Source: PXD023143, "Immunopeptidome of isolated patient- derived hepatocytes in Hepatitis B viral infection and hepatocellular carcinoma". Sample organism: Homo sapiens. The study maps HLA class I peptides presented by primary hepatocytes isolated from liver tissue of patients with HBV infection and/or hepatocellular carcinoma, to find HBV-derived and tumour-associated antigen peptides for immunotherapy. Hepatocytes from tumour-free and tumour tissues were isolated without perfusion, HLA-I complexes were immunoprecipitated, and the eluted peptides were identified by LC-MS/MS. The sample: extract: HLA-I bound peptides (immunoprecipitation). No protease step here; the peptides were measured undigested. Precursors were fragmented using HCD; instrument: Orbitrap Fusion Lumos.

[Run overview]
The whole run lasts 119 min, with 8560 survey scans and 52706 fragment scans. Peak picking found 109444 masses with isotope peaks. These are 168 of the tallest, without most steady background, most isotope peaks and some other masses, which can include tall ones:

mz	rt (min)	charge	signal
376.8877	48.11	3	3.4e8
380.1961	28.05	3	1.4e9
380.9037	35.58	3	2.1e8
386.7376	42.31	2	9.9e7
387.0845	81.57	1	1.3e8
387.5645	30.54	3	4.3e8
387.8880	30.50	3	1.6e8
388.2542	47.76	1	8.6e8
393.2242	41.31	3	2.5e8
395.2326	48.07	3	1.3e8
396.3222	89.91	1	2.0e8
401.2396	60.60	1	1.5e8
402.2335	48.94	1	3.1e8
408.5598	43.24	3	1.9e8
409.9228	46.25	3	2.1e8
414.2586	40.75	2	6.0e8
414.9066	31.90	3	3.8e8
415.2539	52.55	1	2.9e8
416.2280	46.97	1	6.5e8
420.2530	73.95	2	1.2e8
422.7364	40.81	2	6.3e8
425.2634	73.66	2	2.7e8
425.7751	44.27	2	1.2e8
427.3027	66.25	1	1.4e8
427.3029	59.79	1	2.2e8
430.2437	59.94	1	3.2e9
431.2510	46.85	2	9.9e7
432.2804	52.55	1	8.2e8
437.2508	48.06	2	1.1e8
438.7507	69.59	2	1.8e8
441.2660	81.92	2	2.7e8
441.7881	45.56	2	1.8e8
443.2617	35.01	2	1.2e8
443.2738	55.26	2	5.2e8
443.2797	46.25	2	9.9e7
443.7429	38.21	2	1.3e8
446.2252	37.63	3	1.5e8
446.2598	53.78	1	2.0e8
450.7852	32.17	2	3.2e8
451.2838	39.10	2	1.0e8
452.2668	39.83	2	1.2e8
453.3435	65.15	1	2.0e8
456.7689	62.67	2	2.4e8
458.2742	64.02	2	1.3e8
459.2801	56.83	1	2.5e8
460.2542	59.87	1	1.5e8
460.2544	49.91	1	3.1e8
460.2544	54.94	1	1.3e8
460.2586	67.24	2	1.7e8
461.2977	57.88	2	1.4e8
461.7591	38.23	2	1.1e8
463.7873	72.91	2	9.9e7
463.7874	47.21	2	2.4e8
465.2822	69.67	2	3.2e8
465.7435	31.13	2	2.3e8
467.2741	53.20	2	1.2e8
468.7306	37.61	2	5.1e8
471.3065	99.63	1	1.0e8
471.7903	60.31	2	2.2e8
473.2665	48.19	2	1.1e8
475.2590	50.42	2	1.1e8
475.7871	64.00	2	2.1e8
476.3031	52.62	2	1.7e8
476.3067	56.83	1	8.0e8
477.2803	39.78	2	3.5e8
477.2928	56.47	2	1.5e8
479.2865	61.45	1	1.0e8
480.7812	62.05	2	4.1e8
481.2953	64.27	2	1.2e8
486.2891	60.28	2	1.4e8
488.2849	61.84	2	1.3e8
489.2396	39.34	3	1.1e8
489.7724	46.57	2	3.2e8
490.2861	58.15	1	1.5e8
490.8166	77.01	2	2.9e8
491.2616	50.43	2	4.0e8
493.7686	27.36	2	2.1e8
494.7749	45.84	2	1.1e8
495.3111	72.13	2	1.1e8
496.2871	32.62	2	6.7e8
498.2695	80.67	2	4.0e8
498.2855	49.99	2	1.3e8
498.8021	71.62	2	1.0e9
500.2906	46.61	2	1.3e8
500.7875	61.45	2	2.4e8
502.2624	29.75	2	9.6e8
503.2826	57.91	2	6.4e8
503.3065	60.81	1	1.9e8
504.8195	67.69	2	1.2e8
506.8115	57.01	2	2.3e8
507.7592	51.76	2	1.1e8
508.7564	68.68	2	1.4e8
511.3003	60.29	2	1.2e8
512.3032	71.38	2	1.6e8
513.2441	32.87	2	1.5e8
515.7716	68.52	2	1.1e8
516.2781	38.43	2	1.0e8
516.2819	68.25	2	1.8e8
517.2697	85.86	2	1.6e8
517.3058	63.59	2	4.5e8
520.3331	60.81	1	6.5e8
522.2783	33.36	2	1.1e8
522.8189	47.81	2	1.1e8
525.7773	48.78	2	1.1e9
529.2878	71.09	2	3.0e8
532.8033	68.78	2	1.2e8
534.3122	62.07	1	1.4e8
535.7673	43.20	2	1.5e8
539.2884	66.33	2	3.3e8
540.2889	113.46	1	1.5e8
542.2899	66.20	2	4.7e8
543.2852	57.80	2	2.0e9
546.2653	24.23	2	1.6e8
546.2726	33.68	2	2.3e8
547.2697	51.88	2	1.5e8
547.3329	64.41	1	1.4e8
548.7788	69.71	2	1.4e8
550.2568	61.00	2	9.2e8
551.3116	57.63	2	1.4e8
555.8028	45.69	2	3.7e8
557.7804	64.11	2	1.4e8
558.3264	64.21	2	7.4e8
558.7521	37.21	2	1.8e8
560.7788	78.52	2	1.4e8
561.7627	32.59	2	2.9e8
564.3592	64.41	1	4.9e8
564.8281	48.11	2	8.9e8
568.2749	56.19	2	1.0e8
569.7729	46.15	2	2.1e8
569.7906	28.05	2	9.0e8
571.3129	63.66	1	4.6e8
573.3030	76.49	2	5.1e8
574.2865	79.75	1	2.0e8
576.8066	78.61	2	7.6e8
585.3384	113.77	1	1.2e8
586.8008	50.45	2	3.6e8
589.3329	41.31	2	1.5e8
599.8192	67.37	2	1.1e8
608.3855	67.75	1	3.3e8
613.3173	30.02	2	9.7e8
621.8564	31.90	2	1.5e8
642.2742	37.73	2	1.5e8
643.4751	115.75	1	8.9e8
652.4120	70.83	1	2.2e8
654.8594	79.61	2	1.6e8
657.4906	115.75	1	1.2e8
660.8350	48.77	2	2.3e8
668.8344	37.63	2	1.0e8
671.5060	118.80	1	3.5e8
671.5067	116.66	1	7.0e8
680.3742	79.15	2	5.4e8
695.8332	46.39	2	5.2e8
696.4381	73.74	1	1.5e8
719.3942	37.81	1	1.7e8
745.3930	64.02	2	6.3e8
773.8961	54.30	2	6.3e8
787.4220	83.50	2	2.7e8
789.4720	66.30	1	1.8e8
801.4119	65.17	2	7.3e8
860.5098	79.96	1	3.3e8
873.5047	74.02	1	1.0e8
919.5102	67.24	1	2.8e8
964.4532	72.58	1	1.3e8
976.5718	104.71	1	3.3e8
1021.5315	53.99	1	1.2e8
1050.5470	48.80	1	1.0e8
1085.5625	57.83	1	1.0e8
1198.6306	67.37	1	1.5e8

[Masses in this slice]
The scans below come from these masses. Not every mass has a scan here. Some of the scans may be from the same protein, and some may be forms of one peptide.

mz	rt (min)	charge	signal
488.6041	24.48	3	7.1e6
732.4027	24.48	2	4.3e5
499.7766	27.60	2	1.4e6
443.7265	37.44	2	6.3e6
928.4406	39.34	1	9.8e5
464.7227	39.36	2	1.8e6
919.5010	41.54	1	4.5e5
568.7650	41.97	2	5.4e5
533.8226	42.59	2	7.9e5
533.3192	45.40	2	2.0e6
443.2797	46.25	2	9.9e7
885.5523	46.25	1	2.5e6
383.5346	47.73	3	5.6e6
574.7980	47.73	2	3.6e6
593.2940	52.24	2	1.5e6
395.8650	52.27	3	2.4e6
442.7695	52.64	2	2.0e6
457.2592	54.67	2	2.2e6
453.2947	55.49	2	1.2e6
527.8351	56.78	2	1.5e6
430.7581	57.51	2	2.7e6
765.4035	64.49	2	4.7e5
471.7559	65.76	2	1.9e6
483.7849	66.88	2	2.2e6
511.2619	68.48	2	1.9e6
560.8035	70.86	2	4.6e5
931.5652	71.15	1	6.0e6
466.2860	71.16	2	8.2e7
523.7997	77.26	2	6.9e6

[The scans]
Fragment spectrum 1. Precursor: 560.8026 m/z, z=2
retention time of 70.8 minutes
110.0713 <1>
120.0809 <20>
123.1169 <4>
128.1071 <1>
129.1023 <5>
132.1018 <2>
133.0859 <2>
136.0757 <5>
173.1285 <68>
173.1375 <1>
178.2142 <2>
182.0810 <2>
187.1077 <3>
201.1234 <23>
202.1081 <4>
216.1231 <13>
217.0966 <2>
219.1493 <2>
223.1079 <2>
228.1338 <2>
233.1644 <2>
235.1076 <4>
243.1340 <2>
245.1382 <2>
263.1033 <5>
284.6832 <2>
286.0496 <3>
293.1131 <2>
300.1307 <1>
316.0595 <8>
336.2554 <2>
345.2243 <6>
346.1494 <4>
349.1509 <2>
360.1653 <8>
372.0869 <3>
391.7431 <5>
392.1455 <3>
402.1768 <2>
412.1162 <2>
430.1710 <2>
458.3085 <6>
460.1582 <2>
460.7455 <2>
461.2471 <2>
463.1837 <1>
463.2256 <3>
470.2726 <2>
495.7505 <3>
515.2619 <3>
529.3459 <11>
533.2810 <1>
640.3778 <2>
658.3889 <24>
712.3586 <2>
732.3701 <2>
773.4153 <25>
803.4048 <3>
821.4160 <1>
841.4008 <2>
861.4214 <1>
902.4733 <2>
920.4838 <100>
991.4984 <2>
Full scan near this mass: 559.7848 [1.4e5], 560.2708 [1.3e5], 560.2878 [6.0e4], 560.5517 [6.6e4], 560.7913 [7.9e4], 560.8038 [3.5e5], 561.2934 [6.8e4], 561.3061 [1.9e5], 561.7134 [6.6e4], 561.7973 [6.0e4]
Fragment matches: 920.4838 is y8 | 173.1285 is a2 | 773.4153 is y7 | 658.3889 is y6 | 201.1234 is b2 | 120.0809 is immonium F | 529.3459 is y5 | 345.2243 is y3 | 458.3085 is y4 | 263.1033 is internal FD | 235.1076 is internal FD-CO | 392.1455 is internal FDE | 460.7455 is y8²⁺ | 640.3778 is y6-H2O | 902.4733 is y8-H2O | 470.2726 is internal EAIR | 463.1837 is internal FDEA
Candidate: TVFDEAIRAV
Probability correct: 99%
Alternative assignments: n/a

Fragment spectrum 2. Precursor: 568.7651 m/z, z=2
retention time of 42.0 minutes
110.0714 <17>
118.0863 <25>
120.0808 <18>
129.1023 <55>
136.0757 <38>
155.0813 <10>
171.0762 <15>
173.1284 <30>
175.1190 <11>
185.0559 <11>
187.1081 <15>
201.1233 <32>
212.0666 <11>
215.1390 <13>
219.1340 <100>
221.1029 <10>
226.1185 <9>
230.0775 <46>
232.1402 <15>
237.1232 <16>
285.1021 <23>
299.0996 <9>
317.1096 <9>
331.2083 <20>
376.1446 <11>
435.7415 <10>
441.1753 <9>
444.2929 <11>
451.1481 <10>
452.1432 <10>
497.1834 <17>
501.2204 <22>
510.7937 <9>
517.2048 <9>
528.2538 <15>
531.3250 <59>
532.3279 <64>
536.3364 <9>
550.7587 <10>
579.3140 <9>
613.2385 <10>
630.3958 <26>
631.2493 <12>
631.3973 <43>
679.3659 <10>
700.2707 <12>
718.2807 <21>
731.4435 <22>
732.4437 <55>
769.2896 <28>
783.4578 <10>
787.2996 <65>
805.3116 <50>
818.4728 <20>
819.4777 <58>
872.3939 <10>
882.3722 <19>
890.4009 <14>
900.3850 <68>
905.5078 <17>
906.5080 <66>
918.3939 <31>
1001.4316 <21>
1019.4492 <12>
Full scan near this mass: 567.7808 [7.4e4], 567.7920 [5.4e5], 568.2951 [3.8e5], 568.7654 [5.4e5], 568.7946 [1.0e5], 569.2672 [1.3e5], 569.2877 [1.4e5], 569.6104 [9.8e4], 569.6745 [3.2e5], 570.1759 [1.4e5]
Fragment matches: 219.1340 is y2 | 900.3850 is b8-H2O | 787.2996 is b7-H2O | 805.3116 is b7 | 136.0757 is immonium Y | 201.1233 is y2-H2O | 918.3939 is b8 | 118.0863 is y1 | 501.2204 is b9-H2O²⁺ | 1001.4316 is b9-H2O | 718.2807 is b6 | 110.0714 is immonium H | 890.4009 is a8 | 631.2493 is b5 | 1019.4492 is b9 | 700.2707 is b6-H2O | 613.2385 is b5-H2O | 517.2048 is b4
Candidate: ESYHNSSITV
Probability correct: 99%
Alternative assignments: n/a
Probable second peptide in the scan: DNSSTVSIVGR/2 at m/z 567.79, with 175.1190 is y1 | 230.0775 is b2 | 232.1402 is y2 | 317.1096 is b3 | 331.2083 is y3 | 444.2929 is y4 | 531.3250 is y5 | 630.3958 is y6 | 731.4435 is y7 | 818.4728 is y8 | 905.5078 is y9

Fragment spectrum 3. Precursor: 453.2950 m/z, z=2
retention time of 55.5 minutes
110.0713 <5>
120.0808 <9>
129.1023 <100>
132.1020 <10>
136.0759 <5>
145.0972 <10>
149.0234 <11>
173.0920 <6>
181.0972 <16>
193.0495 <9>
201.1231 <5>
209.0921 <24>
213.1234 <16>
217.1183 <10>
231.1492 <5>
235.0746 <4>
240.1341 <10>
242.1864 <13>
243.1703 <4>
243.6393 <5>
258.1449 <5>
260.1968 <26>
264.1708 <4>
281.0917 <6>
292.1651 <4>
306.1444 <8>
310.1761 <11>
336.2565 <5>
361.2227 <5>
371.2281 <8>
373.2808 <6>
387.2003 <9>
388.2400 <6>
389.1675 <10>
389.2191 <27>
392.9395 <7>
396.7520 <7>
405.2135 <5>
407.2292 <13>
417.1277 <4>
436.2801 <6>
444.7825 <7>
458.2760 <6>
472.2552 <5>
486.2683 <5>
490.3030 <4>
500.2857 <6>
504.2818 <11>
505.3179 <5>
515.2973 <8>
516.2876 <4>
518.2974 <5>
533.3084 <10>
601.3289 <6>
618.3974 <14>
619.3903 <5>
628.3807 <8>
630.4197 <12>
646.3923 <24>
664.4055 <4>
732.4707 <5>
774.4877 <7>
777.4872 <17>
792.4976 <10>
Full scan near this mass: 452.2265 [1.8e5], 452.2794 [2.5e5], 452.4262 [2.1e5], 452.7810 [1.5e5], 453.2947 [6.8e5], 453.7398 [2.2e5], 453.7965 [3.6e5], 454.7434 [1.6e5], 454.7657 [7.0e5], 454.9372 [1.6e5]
Fragment matches: 260.1968 is y2 | 646.3923 is b6 | 777.4872 is y7 | 618.3974 is a6 | 242.1864 is y2-H2O | 630.4197 is y6 | 240.1341 is internal GTV-H2O | 132.1020 is y1 | 533.3084 is b5 | 120.0808 is immonium F | 515.2973 is b5-H2O | 628.3807 is b6-H2O | 371.2281 is internal GTVL | 306.1444 is internal FGT | 774.4877 is b7 | 444.7825 is precursor-NH3²⁺ | 373.2808 is y3 | 405.2135 is internal FGTV | 258.1449 is internal GTV | 243.1703 is y2-NH3
Candidate: KFGTVLKI
Probability correct: 55%
Alternative assignments: KEFLKKL, probability 45%
More than one peptide fits the precursor and some of the fragments.

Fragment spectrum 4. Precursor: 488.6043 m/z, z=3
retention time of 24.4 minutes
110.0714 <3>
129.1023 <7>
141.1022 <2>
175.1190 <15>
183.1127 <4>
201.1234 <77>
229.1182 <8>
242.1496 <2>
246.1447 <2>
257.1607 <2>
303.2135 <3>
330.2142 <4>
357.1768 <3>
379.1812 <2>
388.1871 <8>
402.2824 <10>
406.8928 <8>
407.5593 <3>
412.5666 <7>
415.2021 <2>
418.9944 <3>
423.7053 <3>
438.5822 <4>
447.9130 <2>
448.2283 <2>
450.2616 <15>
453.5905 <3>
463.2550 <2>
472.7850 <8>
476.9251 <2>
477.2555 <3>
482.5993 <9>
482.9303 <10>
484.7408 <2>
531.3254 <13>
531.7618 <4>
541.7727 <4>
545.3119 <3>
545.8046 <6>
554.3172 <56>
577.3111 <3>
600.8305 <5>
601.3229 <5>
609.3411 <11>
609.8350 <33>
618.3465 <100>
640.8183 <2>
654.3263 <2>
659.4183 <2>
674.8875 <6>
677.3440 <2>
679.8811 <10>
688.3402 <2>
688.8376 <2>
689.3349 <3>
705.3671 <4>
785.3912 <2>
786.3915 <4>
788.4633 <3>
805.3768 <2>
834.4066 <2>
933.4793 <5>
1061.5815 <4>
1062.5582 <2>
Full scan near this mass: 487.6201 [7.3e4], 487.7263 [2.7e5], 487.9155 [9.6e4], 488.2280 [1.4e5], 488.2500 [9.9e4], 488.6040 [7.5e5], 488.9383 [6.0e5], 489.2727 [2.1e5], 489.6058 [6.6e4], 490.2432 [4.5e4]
Fragment matches: 618.3465 is y9²⁺ | 201.1234 is a2 | 554.3172 is y8²⁺ | 609.8350 is y9-NH3²⁺ | 450.2616 is y10³⁺ | 175.1190 is y1 | 531.3254 is y4 | 609.3411 is y9-H2O²⁺ | 402.2824 is y3 | 482.9303 is precursor-NH3³⁺ | 482.5993 is precursor-H2O³⁺ | 472.7850 is y7²⁺ | 229.1182 is b2 | 412.5666 is y9³⁺ | 545.8046 is y8-NH3²⁺ | 674.8875 is y10²⁺ | 933.4793 is b7 | 531.7618 is b8²⁺ | 330.2142 is y5²⁺ | 303.2135 is y2 | 788.4633 is y6 | 577.3111 is internal YREK | 545.3119 is y8-H2O²⁺ | 357.1768 is b3 | 257.1607 is y4-H2O²⁺ | 659.4183 is y5 | 805.3768 is b6 | 242.1496 is internal LQ | 448.2283 is internal QYR
Candidate: DLQYREKEVKR
Probability correct: 99%
Alternative assignments: n/a

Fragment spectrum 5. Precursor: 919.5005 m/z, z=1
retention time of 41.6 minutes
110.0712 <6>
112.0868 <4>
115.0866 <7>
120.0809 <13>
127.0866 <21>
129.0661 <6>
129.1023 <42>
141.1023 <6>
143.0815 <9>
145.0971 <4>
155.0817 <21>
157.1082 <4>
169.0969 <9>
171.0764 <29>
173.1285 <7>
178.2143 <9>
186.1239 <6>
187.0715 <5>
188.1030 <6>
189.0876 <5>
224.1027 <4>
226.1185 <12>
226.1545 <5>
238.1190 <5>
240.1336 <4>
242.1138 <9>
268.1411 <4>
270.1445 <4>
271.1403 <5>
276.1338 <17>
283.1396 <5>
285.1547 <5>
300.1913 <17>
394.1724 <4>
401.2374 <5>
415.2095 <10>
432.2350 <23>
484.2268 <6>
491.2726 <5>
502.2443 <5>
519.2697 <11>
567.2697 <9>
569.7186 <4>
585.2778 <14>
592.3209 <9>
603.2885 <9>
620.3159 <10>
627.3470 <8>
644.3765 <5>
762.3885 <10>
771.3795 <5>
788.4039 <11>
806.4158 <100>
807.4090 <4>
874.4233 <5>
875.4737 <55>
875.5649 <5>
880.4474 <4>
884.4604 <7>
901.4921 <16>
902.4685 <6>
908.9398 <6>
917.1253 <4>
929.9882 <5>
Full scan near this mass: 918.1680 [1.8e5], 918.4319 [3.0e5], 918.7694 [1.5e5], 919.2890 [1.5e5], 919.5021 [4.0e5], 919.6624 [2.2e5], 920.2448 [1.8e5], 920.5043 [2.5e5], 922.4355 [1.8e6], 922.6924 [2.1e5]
Fragment matches: 432.2350 is b3 | 276.1338 is b2 | 300.1913 is y3 | 901.4921 is precursor-H2O | 120.0809 is immonium F | 519.2697 is b4 | 788.4039 is b7 | 620.3159 is b5 | 592.3209 is a5 | 603.2885 is b5-NH3 | 627.3470 is y6-NH3 | 902.4685 is precursor-NH3 | 644.3765 is y6 | 771.3795 is b7-NH3 | 502.2443 is b4-NH3 | 491.2726 is a4 | 401.2374 is y4 | 270.1445 is internal TPA | 112.0868 is immonium R-NH3
Candidate: FQRSTPAI
Probability correct: 99%
Alternative assignments: n/a

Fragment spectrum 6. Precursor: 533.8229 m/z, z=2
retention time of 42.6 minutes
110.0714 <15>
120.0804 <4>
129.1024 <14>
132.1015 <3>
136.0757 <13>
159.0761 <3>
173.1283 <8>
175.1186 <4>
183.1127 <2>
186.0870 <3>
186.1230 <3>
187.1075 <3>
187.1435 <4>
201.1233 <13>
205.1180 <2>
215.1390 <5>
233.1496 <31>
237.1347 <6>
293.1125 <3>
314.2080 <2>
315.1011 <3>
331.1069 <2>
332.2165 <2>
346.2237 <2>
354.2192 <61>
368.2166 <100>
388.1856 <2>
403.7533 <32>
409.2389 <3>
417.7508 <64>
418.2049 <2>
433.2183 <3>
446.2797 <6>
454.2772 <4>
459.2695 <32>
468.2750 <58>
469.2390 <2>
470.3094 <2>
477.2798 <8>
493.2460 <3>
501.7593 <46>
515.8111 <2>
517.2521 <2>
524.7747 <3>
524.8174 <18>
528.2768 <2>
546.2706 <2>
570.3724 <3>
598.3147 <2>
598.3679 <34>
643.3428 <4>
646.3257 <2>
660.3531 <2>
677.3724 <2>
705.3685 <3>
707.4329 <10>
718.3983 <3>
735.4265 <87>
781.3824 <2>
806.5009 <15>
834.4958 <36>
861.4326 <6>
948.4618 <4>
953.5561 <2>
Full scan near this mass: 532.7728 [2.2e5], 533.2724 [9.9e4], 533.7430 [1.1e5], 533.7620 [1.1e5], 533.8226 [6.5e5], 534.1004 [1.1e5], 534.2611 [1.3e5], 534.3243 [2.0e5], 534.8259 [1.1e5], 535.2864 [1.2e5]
Fragment matches: 368.2166 is b6²⁺ | 735.4265 is b6 | 417.7508 is b7²⁺ | 468.2750 is b8²⁺ | 834.4958 is b7 | 598.3679 is b5 | 459.2695 is b8-H2O²⁺ | 233.1496 is y2 | 524.8174 is precursor-H2O²⁺ | 806.5009 is a7 | 110.0714 is immonium H | 201.1233 is b2 | 707.4329 is a6 | 173.1283 is a2 | 237.1347 is internal HV | 215.1390 is y2-H2O | 132.1015 is y1 | 718.3983 is b6-NH3 | 409.2389 is b7-NH3²⁺ | 570.3724 is a5 | 314.2080 is y3-H2O | 332.2165 is y3 | 470.3094 is b4 | 183.1127 is b2-H2O
Candidate: VTRLQHVTI
Probability correct: 99%
Alternative assignments: n/a

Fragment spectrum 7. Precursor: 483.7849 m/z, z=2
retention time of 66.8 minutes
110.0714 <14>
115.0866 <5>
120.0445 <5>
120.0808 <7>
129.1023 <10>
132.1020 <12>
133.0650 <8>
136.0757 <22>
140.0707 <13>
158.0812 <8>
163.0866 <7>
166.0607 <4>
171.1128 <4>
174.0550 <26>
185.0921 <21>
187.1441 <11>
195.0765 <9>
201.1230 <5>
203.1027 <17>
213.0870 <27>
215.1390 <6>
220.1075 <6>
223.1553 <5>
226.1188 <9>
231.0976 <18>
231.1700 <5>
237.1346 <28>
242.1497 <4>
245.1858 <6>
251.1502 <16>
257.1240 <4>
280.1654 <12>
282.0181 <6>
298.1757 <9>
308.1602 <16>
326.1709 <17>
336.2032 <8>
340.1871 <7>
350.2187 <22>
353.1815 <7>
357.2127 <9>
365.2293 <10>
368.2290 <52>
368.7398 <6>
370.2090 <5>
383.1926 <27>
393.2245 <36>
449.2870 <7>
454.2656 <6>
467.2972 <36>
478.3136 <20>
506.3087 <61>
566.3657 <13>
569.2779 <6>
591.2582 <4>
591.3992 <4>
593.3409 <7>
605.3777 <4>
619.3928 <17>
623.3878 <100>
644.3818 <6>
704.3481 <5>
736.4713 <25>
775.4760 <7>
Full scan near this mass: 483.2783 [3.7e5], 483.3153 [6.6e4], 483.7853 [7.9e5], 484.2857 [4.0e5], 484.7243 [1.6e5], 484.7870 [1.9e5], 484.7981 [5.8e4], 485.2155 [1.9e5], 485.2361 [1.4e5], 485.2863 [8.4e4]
Fragment matches: 623.3878 is y6 | 368.2290 is y3 | 467.2972 is y4 | 393.2245 is internal GVVH | 383.1926 is b4-H2O | 213.0870 is b2-H2O | 736.4713 is y7 | 350.2187 is y3-H2O | 231.0976 is b2 | 326.1709 is b3-H2O | 203.1027 is a2 | 110.0714 is immonium H | 566.3657 is y5 | 336.2032 is internal VVH | 449.2870 is y4-H2O | 368.7398 is y7²⁺ | 231.1700 is y2
Candidate: ETIGVVHLV
Probability correct: 99%
Alternative assignments: n/a

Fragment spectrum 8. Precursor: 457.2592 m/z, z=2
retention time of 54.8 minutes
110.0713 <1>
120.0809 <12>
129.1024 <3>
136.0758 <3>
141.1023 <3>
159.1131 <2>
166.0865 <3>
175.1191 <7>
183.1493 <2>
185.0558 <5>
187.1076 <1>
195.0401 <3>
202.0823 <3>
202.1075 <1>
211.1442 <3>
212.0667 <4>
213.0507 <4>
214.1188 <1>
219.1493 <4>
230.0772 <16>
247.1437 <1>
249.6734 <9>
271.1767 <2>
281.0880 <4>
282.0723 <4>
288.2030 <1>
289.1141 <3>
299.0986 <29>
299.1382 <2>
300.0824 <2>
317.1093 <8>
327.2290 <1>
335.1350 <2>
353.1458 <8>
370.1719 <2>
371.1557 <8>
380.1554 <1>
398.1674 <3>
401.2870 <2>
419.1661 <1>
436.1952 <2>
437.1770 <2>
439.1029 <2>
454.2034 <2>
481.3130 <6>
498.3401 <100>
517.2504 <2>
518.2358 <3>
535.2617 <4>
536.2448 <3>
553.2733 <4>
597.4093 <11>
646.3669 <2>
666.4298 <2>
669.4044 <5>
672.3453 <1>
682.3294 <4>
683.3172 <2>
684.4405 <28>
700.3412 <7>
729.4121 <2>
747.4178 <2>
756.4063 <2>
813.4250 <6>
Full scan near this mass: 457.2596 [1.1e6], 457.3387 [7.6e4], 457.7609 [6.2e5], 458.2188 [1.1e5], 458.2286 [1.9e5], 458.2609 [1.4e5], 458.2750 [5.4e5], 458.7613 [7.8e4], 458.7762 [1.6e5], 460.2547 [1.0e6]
Fragment matches: 498.3401 is y4 | 299.0986 is b3-H2O | 684.4405 is y6 | 230.0772 is b2 | 597.4093 is y5 | 249.6734 is y4²⁺ | 317.1093 is b3 | 175.1191 is y1 | 481.3130 is y4-NH3 | 213.0507 is b2-NH3 | 212.0667 is b2-H2O | 202.0823 is a2 | 211.1442 is internal PL | 398.1674 is b4-H2O | 289.1141 is a3 | 300.0824 is b3-NH3 | 401.2870 is y3 | 271.1767 is y2-NH3 | 183.1493 is internal PL-CO | 666.4298 is y6-H2O | 159.1131 is internal SV-CO | 288.2030 is y2 | 187.1076 is internal SV
Candidate: DNSVPLLR
Probability correct: 99%
Alternative assignments: n/a

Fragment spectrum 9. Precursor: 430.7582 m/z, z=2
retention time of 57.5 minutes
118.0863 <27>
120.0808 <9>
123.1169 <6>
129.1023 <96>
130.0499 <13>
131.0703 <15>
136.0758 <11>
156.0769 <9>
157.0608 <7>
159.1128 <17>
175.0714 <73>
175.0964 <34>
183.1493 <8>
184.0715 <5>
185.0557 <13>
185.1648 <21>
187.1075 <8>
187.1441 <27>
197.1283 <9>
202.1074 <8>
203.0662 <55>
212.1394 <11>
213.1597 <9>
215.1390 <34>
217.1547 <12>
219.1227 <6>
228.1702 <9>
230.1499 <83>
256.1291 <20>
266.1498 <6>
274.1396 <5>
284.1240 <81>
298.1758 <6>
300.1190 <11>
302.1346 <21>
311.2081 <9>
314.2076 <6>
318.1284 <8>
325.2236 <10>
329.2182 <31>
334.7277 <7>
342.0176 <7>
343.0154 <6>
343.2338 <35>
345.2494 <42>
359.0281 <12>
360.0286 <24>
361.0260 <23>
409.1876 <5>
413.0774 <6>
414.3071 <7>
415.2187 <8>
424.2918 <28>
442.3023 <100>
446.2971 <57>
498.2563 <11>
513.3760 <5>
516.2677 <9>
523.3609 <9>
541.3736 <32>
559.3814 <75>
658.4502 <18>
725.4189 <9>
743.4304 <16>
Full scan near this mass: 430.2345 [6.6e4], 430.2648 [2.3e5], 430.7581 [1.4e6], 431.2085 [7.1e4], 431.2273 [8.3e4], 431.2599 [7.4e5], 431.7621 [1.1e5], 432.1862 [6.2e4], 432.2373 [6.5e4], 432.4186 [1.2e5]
Fragment matches: 442.3023 is internal VLTK | 230.1499 is internal TK | 284.1240 is b3-H2O | 559.3814 is y5 | 175.0714 is a2 | 446.2971 is y4 | 203.0662 is b2 | 345.2494 is y3 | 343.2338 is internal LTK | 215.1390 is y4-NH3²⁺ | 541.3736 is y5-H2O | 329.2182 is internal TKV | 118.0863 is y1 | 302.1346 is b3 | 185.1648 is internal VL-CO | 658.4502 is y6 | 159.1128 is internal SV-CO | 743.4304 is b7 | 185.0557 is b2-H2O | 217.1547 is y2 | 212.1394 is internal TK-H2O | 498.2563 is b5-H2O | 325.2236 is internal LTK-H2O | 725.4189 is b7-H2O | 311.2081 is internal TKV-H2O | 213.1597 is internal VL | 228.1702 is internal KV | 516.2677 is b5 | 415.2187 is b4 | 187.1075 is internal SV | 314.2076 is internal VLT | 274.1396 is a3
Candidate: DSVLTKVV
Probability correct: 99%
Alternative assignments: n/a

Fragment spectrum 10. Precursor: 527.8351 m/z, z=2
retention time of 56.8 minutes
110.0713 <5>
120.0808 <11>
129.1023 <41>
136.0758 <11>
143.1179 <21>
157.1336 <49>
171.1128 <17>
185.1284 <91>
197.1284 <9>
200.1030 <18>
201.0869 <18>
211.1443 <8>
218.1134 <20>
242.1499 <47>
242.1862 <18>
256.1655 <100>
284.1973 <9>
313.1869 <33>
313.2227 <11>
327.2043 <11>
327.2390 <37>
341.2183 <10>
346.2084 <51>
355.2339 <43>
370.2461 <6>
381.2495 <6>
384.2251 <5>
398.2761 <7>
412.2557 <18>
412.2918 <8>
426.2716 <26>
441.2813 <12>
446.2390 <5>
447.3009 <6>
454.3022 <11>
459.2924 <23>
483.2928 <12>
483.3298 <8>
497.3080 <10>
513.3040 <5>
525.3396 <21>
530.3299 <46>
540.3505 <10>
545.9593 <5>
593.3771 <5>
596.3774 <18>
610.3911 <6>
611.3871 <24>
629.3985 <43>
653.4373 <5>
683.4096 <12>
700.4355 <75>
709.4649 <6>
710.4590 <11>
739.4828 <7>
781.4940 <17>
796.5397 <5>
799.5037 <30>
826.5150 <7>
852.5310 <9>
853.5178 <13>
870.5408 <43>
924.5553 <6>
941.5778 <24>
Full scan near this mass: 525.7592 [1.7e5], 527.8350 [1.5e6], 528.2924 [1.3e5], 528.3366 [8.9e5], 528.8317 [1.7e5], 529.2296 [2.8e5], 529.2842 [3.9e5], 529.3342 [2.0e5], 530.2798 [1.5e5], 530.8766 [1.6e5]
Fragment matches: 256.1655 is b3 | 185.1284 is b2 | 700.4355 is y7 | 346.2084 is y3 | 157.1336 is a2 | 242.1499 is internal AAV | 530.3299 is y5 | 870.5408 is y9 | 355.2339 is b4 | 629.3985 is y6 | 327.2390 is a4 | 313.1869 is internal AAVA | 799.5037 is y8 | 426.2716 is b5 | 941.5778 is y10 | 459.2924 is y4 | 143.1179 is internal AV-CO | 525.3396 is b6 | 218.1134 is y2 | 200.1030 is y2-H2O | 596.3774 is b7 | 201.0869 is y2-NH3 | 242.1862 is internal LK | 171.1128 is internal AV | 853.5178 is y9-NH3 | 441.2813 is y4-H2O | 683.4096 is y7-NH3 | 313.2227 is internal ALK | 341.2183 is internal AVAV | 284.1973 is internal VAL | 412.2918 is internal VALK | 398.2761 is a5 | 370.2461 is internal LKQ | 924.5553 is y10-NH3 | 709.4649 is b8 | 513.3040 is y5-NH3
Candidate: IAAVAVALKQA
Probability correct: 99%
Alternative assignments: n/a

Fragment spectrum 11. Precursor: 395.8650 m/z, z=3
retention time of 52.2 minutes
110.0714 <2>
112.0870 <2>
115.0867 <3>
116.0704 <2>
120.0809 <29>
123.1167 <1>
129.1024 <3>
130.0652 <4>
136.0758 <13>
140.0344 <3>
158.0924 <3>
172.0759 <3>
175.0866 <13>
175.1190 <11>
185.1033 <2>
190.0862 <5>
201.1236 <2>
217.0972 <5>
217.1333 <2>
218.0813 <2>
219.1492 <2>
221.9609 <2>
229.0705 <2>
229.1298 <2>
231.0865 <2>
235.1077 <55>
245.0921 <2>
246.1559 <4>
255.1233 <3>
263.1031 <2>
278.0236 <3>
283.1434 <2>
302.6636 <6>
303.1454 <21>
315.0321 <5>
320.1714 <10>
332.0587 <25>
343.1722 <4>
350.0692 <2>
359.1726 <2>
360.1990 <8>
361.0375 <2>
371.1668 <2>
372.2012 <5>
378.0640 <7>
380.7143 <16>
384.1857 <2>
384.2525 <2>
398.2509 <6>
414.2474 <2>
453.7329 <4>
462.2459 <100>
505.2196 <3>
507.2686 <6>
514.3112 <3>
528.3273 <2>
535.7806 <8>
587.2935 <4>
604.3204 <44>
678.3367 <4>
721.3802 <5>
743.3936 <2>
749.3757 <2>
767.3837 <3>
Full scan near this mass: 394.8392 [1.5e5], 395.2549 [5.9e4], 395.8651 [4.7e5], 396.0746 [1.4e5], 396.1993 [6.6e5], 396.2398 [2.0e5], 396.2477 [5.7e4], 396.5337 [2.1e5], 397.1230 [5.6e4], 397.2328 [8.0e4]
Fragment matches: 462.2459 is y7²⁺ | 235.1077 is a2 | 604.3204 is y5 | 120.0809 is immonium F | 380.7143 is y6²⁺ | 136.0758 is immonium Y | 175.1190 is y1 | 320.1714 is internal YR | 535.7806 is y8²⁺ | 360.1990 is y3 | 507.2686 is y4 | 302.6636 is y5²⁺ | 372.2012 is y6-NH3²⁺ | 453.7329 is y7-NH3²⁺ | 343.1722 is y3-NH3 | 246.1559 is y2 | 587.2935 is y5-NH3 | 158.0924 is y1-NH3 | 112.0870 is immonium R-NH3 | 743.3936 is y6-NH3 | 263.1031 is b2 | 245.0921 is b2-H2O | 359.1726 is internal PFN | 229.1298 is y2-NH3
Candidate: DFYRPFNAR
Probability correct: 99%
Alternative assignments: n/a

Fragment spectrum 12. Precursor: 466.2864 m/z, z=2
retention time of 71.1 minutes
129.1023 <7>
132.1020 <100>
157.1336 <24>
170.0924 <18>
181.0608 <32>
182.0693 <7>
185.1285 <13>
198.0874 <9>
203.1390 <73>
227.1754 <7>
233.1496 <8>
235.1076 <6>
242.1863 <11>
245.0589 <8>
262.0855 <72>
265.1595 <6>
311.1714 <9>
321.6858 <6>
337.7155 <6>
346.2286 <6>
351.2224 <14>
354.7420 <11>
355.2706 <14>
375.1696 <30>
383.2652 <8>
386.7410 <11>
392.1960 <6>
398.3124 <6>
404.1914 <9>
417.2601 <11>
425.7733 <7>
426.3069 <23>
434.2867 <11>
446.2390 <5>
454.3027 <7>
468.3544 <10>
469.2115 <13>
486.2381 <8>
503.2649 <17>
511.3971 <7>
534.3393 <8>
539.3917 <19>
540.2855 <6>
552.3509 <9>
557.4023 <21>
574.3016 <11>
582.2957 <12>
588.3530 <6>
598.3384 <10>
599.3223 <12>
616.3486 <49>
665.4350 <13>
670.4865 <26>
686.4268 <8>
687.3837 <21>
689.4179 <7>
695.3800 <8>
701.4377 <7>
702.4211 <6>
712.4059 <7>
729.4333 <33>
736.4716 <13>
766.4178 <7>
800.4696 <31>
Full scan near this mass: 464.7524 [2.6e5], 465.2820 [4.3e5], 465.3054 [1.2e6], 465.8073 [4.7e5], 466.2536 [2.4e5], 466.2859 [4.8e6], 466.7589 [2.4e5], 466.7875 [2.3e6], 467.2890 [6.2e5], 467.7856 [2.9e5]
Fragment matches: 132.1020 is y1 | 203.1390 is y2 | 262.0855 is b2 | 616.3486 is b5 | 729.4333 is b6 | 800.4696 is b7 | 375.1696 is b3 | 670.4865 is y6 | 426.3069 is internal KILA | 557.4023 is y5 | 503.2649 is b4 | 355.2706 is internal LKI | 185.1285 is y2-H2O | 665.4350 is b6-CH4SO | 736.4716 is b7-CH4SO | 599.3223 is b5-NH3 | 434.2867 is precursor-CH4SO²⁺ | 242.1863 is internal LK | 598.3384 is b5-H2O | 468.3544 is internal LKIL | 552.3509 is b5-CH4SO | 311.1714 is b3-CH4SO | 198.0874 is b2-CH4SO | 486.2381 is b4-NH3 | 245.0589 is b2-NH3 | 701.4377 is a6 | 712.4059 is b6-NH3 | 227.1754 is internal IL | 588.3530 is a5
Candidate: NM[Oxidation]LKILAI
Probability correct: 99%
Alternative assignments: n/a

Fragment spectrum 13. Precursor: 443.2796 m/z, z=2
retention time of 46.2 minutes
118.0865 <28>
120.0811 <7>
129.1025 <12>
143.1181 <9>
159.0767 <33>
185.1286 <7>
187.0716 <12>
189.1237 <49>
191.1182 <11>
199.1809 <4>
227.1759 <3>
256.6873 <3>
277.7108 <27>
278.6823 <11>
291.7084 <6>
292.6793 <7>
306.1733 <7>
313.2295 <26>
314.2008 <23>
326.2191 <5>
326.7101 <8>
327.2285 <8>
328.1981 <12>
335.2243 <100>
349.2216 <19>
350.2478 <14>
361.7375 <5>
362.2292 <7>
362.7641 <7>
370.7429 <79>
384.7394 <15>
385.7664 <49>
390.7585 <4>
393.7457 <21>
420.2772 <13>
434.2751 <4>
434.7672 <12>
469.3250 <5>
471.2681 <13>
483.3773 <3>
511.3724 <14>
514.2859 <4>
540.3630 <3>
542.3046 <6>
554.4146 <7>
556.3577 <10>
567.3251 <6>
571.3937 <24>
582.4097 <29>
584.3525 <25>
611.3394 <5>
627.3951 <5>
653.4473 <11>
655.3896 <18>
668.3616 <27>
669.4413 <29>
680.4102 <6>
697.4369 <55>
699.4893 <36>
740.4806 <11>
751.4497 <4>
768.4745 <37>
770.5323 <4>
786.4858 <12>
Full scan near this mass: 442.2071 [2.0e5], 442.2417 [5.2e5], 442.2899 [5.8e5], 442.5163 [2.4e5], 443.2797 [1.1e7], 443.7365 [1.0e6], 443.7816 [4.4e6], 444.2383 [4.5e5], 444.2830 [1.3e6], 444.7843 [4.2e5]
Fragment matches: 697.4369 is b6 | 189.1237 is y2 | 385.7664 is y7²⁺ | 768.4745 is b7 | 699.4893 is y6 | 159.0767 is a2 | 669.4413 is a6 | 118.0865 is y1 | 584.3525 is b5 | 571.3937 is y5 | 349.2216 is b6²⁺ | 384.7394 is b7²⁺ | 350.2478 is y6²⁺ | 511.3724 is internal KRLI | 471.2681 is b4 | 187.0716 is b2 | 434.7672 is precursor-NH3²⁺ | 740.4806 is a7 | 556.3577 is a5 | 292.6793 is b5²⁺ | 185.1286 is internal IA | 680.4102 is b6-NH3 | 567.3251 is b5-NH3 | 469.3250 is internal AKRL | 434.2751 is precursor-H2O²⁺ | 751.4497 is b7-NH3 | 199.1809 is internal LI-CO | 770.5323 is y7 | 227.1759 is internal LI
Candidate: DAKRLIAV
Probability correct: 99%
Alternative assignments: n/a

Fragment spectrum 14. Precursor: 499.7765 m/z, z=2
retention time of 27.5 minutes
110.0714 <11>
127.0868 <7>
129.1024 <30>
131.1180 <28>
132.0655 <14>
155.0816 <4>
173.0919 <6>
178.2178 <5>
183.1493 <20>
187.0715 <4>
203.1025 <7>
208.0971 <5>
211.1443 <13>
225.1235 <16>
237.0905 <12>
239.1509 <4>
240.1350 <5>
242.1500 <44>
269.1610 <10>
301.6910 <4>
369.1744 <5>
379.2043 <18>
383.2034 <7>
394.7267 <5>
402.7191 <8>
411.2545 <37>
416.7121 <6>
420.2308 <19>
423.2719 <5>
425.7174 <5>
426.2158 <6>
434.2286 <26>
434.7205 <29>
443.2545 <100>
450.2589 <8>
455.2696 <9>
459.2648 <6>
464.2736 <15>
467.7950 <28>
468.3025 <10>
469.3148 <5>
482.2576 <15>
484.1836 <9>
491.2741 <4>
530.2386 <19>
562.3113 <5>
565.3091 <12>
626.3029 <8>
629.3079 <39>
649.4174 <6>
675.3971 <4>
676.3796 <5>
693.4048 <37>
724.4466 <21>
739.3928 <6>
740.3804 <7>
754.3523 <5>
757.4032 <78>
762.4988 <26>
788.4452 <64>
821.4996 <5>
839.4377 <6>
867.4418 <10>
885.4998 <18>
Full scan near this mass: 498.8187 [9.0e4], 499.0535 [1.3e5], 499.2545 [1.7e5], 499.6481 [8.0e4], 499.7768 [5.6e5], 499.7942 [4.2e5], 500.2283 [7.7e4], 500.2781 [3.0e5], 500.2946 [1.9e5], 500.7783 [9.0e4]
Fragment matches: 757.4032 is y6 | 242.1500 is b2 | 629.3079 is y5 | 693.4048 is y6-CH4SO | 434.7205 is y7-NH3²⁺ | 434.2286 is b7²⁺ | 530.2386 is y4 | 379.2043 is y6²⁺ | 225.1235 is b2-NH3 | 565.3091 is y5-CH4SO | 110.0714 is immonium H | 269.1610 is y2 | 740.3804 is y6-NH3 | 383.2034 is y3 | 469.3148 is b4 | 425.7174 is b7-NH3²⁺
Candidate: LQKVM[Oxidation]NHI
Probability correct: 99%
Alternative assignments: n/a

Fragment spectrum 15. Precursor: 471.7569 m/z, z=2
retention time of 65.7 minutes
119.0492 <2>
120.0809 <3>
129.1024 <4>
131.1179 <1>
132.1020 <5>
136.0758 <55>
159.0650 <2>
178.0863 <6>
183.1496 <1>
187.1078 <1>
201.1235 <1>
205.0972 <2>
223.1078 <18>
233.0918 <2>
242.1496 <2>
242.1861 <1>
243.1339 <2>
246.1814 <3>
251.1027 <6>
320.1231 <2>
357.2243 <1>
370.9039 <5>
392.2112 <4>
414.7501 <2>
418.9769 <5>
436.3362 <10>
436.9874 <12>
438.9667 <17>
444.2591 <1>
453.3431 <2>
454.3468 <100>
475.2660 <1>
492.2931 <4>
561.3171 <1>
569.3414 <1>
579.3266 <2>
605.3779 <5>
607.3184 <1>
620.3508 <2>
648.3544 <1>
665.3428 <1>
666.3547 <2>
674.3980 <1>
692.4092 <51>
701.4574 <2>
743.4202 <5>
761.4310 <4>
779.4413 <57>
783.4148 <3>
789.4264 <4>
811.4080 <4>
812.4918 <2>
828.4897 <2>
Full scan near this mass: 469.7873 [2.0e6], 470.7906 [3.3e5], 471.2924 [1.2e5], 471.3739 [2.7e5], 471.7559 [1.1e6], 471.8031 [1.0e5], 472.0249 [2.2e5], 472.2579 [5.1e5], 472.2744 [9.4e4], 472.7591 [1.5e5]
Fragment matches: 779.4413 is y7 | 136.0758 is immonium Y | 692.4092 is y6 | 223.1078 is a2 | 251.1027 is b2 | 605.3779 is y5 | 132.1020 is y1 | 761.4310 is y7-H2O | 811.4080 is b7 | 492.2931 is y4 | 783.4148 is a7 | 120.0809 is immonium F | 233.0918 is b2-H2O | 579.3266 is a5 | 205.0972 is internal GF | 320.1231 is b3-H2O | 444.2591 is internal SSIR | 475.2660 is y4-NH3 | 674.3980 is y6-H2O | 201.1235 is internal SI | 607.3184 is b5 | 357.2243 is internal SIR
Candidate: YSSIRGFL
Probability correct: 99%
Alternative assignments: n/a

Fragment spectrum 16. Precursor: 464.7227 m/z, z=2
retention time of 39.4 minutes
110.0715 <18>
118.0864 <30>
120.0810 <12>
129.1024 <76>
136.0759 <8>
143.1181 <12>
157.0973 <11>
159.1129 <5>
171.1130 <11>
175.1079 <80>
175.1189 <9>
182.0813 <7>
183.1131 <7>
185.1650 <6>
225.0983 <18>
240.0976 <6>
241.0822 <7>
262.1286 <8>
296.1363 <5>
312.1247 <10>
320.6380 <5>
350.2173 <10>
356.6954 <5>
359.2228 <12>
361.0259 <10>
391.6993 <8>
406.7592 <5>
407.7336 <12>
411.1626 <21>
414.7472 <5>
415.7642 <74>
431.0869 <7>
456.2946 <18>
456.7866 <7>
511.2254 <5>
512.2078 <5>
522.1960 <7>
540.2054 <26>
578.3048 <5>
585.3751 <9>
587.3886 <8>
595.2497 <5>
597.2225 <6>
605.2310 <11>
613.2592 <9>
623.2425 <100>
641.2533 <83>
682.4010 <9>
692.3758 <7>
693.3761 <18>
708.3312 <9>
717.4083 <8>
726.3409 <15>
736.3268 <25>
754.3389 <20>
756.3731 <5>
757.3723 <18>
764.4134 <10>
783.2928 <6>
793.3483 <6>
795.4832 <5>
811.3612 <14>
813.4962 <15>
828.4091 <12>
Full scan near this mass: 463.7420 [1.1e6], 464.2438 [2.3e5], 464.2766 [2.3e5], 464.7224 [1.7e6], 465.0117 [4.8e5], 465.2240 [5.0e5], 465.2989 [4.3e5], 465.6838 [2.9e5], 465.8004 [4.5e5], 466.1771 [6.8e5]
Fragment matches: 623.2425 is b6-H2O | 641.2533 is b6 | 175.1079 is y2 | 118.0864 is y1 | 540.2054 is b5 | 736.3268 is b7-H2O | 411.1626 is b4 | 754.3389 is b7 | 225.0983 is b2 | 110.0715 is immonium H | 726.3409 is a7 | 811.3612 is b8 | 143.1181 is internal IG-CO | 157.0973 is y2-H2O | 171.1130 is internal IG | 312.1247 is b6-H2O²⁺ | 613.2592 is a6 | 522.1960 is b5-H2O | 793.3483 is b8-H2O | 512.2078 is a5 | 296.1363 is b3
Candidate: HSADETIGV
Probability correct: 99%
Alternative assignments: n/a

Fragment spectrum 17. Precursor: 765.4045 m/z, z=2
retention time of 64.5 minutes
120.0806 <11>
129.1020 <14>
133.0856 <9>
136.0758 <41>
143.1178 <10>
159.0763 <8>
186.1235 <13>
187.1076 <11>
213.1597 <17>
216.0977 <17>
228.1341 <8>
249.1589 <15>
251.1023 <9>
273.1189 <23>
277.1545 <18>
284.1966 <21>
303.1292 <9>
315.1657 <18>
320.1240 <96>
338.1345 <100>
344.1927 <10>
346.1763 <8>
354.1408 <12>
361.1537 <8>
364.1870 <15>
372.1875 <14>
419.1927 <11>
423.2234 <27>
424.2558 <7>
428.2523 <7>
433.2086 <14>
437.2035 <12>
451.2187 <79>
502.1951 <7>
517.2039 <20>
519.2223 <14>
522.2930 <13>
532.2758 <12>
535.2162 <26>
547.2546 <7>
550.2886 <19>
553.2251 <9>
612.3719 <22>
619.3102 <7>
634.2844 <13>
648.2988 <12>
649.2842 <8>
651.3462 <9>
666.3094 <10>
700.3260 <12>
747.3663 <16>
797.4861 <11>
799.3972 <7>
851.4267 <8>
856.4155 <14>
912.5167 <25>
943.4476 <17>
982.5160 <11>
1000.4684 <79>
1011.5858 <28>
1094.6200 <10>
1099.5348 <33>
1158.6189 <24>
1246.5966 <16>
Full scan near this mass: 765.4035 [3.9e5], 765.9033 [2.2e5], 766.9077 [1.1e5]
Fragment matches: 1011.5858 is y10 | 912.5167 is y9 | 1158.6189 is y11 | 273.1189 is b3 | 612.3719 is y6 | 284.1966 is y3-H2O | 519.2223 is b5 | 372.1875 is b4 | 797.4861 is y8 | 1094.6200 is y11-CH4SO | 344.1927 is a4 | 159.0763 is b2 | 502.1951 is b5-NH3
Candidate: SANVM[Oxidation]VDGKPVNLGL
Probability correct: 90%
Alternative assignments: n/a

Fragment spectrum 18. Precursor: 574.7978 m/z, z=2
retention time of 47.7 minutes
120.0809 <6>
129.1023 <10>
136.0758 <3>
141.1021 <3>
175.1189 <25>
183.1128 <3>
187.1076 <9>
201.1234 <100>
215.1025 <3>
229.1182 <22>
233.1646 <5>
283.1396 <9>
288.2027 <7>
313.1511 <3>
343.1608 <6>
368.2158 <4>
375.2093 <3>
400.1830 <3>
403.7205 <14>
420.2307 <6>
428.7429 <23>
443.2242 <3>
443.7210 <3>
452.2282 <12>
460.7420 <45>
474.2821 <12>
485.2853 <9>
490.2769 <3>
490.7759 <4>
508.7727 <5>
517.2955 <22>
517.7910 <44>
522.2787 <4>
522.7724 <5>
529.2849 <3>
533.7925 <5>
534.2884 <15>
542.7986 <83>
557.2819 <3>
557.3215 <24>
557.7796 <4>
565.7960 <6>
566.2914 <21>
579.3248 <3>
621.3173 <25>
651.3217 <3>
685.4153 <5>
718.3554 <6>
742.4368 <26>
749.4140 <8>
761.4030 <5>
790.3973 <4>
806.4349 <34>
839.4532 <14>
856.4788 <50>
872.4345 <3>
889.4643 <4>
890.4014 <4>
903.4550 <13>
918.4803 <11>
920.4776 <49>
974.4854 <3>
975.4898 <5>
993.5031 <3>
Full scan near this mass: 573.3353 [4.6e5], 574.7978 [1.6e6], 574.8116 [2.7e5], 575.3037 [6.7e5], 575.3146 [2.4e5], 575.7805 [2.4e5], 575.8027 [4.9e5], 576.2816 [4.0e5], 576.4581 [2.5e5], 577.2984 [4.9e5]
Fragment matches: 201.1234 is a2 | 542.7986 is precursor-CH4SO²⁺ | 856.4788 is y7-CH4SO | 920.4776 is y7 | 460.7420 is y7²⁺ | 806.4349 is y6 | 742.4368 is y6-CH4SO | 175.1189 is y1 | 621.3173 is y4 | 557.3215 is y4-CH4SO | 428.7429 is y7-CH4SO²⁺ | 229.1182 is b2 | 403.7205 is y6²⁺ | 903.4550 is y7-NH3 | 452.2282 is y7-NH3²⁺ | 474.2821 is y3 | 749.4140 is y5 | 288.2027 is y2 | 565.7960 is precursor-H2O²⁺ | 343.1608 is b3 | 685.4153 is y5-CH4SO | 508.7727 is y8-NH3²⁺ | 400.1830 is b4 | 974.4854 is b8 | 375.2093 is y5²⁺
Candidate: DINGKM[Oxidation]WLR
Probability correct: 99%
Alternative assignments: n/a

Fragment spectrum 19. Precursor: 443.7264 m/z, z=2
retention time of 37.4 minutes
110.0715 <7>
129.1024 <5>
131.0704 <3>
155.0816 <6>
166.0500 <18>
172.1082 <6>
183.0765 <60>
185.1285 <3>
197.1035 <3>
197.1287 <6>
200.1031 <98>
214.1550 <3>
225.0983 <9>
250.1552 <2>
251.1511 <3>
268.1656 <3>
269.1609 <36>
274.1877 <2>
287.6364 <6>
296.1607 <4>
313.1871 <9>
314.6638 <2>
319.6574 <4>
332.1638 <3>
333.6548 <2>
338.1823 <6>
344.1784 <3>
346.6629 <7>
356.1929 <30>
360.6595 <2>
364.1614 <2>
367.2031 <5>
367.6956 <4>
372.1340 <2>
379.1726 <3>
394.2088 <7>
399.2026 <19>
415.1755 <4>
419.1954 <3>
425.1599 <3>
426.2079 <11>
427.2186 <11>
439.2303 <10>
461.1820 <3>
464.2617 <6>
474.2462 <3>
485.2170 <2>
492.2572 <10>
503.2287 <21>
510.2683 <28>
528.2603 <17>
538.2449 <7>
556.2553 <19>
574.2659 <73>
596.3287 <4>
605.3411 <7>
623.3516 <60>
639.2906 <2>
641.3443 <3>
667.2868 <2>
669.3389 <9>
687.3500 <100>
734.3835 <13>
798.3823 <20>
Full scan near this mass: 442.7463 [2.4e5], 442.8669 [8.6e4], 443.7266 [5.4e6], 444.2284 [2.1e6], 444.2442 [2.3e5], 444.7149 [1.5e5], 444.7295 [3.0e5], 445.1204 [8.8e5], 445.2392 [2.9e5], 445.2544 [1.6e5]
Fragment matches: 687.3500 is y6 | 200.1031 is b2 | 574.2659 is y5 | 623.3516 is y6-CH4SO | 183.0765 is b2-NH3 | 269.1609 is y2 | 356.1929 is y3 | 510.2683 is y5-CH4SO | 503.2287 is y4 | 798.3823 is y7-NH3 | 399.2026 is y7-H2O²⁺ | 556.2553 is y5-H2O | 439.2303 is y4-CH4SO | 669.3389 is y6-H2O | 313.1871 is b3 | 225.0983 is internal SH | 110.0715 is immonium H | 172.1082 is a2 | 287.6364 is y5²⁺ | 338.1823 is y3-H2O | 296.1607 is b3-NH3 | 197.1035 is internal SH-CO | 332.1638 is internal LAM[Oxidation] | 344.1784 is y6²⁺ | 419.1954 is internal LAM[Oxidation]S | 251.1511 is y2-H2O | 185.1285 is internal LA | 485.2170 is y4-H2O | 372.1340 is internal M[Oxidation]SH
Candidate: AQLAM[Oxidation]SHL
Probability correct: 99%
Alternative assignments: n/a

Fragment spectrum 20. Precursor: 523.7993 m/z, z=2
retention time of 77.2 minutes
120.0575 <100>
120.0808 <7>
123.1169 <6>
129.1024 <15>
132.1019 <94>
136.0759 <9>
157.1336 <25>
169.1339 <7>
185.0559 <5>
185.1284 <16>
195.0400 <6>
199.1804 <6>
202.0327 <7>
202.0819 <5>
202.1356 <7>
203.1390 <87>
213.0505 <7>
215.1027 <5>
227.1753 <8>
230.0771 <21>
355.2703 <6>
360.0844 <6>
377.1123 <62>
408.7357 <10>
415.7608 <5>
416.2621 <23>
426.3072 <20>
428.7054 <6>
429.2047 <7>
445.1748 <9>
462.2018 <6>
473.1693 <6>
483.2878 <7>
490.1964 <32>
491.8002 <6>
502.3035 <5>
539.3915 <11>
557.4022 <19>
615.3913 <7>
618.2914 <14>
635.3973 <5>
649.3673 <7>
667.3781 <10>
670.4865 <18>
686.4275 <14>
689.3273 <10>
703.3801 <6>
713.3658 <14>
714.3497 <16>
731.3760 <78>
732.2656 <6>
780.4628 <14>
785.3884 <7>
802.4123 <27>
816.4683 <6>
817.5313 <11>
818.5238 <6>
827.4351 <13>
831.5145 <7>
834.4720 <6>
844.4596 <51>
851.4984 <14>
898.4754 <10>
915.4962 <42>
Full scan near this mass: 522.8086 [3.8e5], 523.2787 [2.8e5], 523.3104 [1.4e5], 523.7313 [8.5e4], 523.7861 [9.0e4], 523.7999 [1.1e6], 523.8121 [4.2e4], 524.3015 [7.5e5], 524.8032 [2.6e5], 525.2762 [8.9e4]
Compared with scan 12, the neutral mass is about 115.03 Da heavier. Recurring here: that scan's y1, y2, y5 and y6. Moved by the same mass: scan 12's b2 to 377.1123 (b3 here), b3 to 490.1964 (b4 here), b4 to 618.2914 (b5 here), b5 to 731.3760 (b6 here), b6 to 844.4596 (b7 here).
Fragment matches: 132.1019 is y1 | 203.1390 is y2 | 731.3760 is b6 | 377.1123 is b3 | 844.4596 is b7 | 915.4962 is b8 | 490.1964 is b4 | 230.0771 is b2 | 426.3072 is internal KILA | 557.4022 is y5 | 670.4865 is y6 | 185.1284 is y2-H2O | 714.3497 is b6-NH3 | 618.2914 is b5 | 713.3658 is b6-H2O | 780.4628 is b7-CH4SO | 851.4984 is b8-CH4SO | 827.4351 is b7-NH3 | 898.4754 is b8-NH3 | 667.3781 is b6-CH4SO | 227.1753 is internal IL | 213.0505 is b2-NH3 | 816.4683 is a7 | 491.8002 is precursor-CH4SO²⁺ | 703.3801 is a6 | 473.1693 is b4-NH3 | 462.2018 is a4 | 199.1804 is internal IL-CO | 355.2703 is internal LKI | 360.0844 is b3-NH3 | 502.3035 is internal M[Oxidation]LKI | 202.0819 is a2
Candidate: DNM[Oxidation]LKILAI
Probability correct: 99%
Alternative assignments: n/a

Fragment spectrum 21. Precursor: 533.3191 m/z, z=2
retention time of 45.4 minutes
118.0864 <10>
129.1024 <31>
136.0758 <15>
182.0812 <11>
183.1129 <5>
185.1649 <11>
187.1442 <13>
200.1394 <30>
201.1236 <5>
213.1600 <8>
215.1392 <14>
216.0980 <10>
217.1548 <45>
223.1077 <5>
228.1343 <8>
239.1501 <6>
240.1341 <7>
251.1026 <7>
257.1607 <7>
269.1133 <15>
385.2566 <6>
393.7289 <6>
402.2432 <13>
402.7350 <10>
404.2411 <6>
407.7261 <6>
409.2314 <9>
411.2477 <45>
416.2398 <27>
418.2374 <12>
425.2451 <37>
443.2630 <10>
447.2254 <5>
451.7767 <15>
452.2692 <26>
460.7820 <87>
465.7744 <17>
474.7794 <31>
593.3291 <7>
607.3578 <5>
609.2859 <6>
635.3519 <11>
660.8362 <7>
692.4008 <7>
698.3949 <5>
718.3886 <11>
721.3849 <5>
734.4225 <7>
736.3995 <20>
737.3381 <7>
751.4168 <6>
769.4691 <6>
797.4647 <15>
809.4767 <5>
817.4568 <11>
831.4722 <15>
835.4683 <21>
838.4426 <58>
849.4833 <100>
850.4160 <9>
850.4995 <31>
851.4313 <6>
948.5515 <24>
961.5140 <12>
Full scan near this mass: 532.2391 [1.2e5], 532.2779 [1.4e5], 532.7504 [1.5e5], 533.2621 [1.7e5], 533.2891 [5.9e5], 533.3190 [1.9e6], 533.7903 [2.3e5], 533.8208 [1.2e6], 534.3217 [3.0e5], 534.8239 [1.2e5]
Fragment matches: 849.4833 is b7 | 217.1548 is y2 | 425.2451 is b7²⁺ | 474.7794 is b8²⁺ | 416.2398 is b7-H2O²⁺ | 948.5515 is b8 | 736.3995 is b6 | 465.7744 is b8-H2O²⁺ | 831.4722 is b7-H2O | 136.0758 is immonium Y | 718.3886 is b6-H2O | 635.3519 is b5 | 118.0864 is y1 | 228.1343 is b4-NH3²⁺ | 240.1341 is b2-NH3 | 257.1607 is b2 | 239.1501 is b2-H2O | 385.2566 is b3 | 809.4767 is y7 | 607.3578 is a5
Candidate: KQKSYTLVV
Probability correct: 99%
Alternative assignments: n/a

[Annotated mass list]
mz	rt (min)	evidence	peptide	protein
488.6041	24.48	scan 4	DLQYREKEVKR	RNF213
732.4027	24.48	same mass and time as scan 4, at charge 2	DLQYREKEVKR	RNF213
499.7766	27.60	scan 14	LQKVM[Oxidation]NHI	RNF213
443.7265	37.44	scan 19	AQLAM[Oxidation]SHL	PTBP1
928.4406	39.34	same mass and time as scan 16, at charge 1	HSADETIGV	RNF213
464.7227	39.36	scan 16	HSADETIGV	RNF213
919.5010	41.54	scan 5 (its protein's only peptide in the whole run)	FQRSTPAI	CYB5R3 (rests on one peptide)
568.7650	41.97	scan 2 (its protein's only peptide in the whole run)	ESYHNSSITV	LDB2 (rests on one peptide)
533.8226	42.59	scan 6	VTRLQHVTI	RNF213
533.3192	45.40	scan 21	KQKSYTLVV	EPB41L2
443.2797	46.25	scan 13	DAKRLIAV	RNF213
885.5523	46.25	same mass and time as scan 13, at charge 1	DAKRLIAV	RNF213
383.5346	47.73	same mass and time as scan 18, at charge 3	DINGKM[Oxidation]WLR	RNF213
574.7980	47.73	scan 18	DINGKM[Oxidation]WLR	RNF213
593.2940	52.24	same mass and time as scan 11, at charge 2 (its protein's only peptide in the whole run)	DFYRPFNAR	CHST15 (rests on one peptide)
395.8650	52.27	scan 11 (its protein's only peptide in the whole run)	DFYRPFNAR	CHST15 (rests on one peptide)
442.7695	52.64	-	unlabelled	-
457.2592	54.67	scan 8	DNSVPLLR	RNF213
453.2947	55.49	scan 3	KFGTVLKI (uncertain)	PTBP1 (or a close relative), if the peptide is right
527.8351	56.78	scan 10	IAAVAVALKQA	SHMT2
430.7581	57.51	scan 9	DSVLTKVV	RNF213
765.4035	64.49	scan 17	SANVM[Oxidation]VDGKPVNLGL	RAC1 (or a close relative)
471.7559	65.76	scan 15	YSSIRGFL	RNF213
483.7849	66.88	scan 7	ETIGVVHLV	RNF213
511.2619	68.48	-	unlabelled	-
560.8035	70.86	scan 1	TVFDEAIRAV	RAC1 (or a close relative)
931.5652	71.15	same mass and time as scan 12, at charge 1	NM[Oxidation]LKILAI	RNF213
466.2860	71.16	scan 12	NM[Oxidation]LKILAI	RNF213
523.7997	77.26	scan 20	DNM[Oxidation]LKILAI	RNF213

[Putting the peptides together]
- Scans 1 and 17: 2 peptides of Ras-related C3 botulinum toxin substrate 1 (RAC1, P63000). These scans cover residues 41-55 and 167-176 of its 192 residues. Each could also come from a close relative.
- Scans 4, 6, 7, 8, 9, 12, 13, 14, 15, 16, 18 and 20: 12 peptides of E3 ubiquitin-protein ligase RNF213 (RNF213, Q63HN8). These scans cover residues 507-514, 578-588, 1077-1084, 1086-1093, 2081-2089, 2398-2406, 3455-3463, 4424-4431, 4633-4645 and 4806-4813 of its 5207 residues.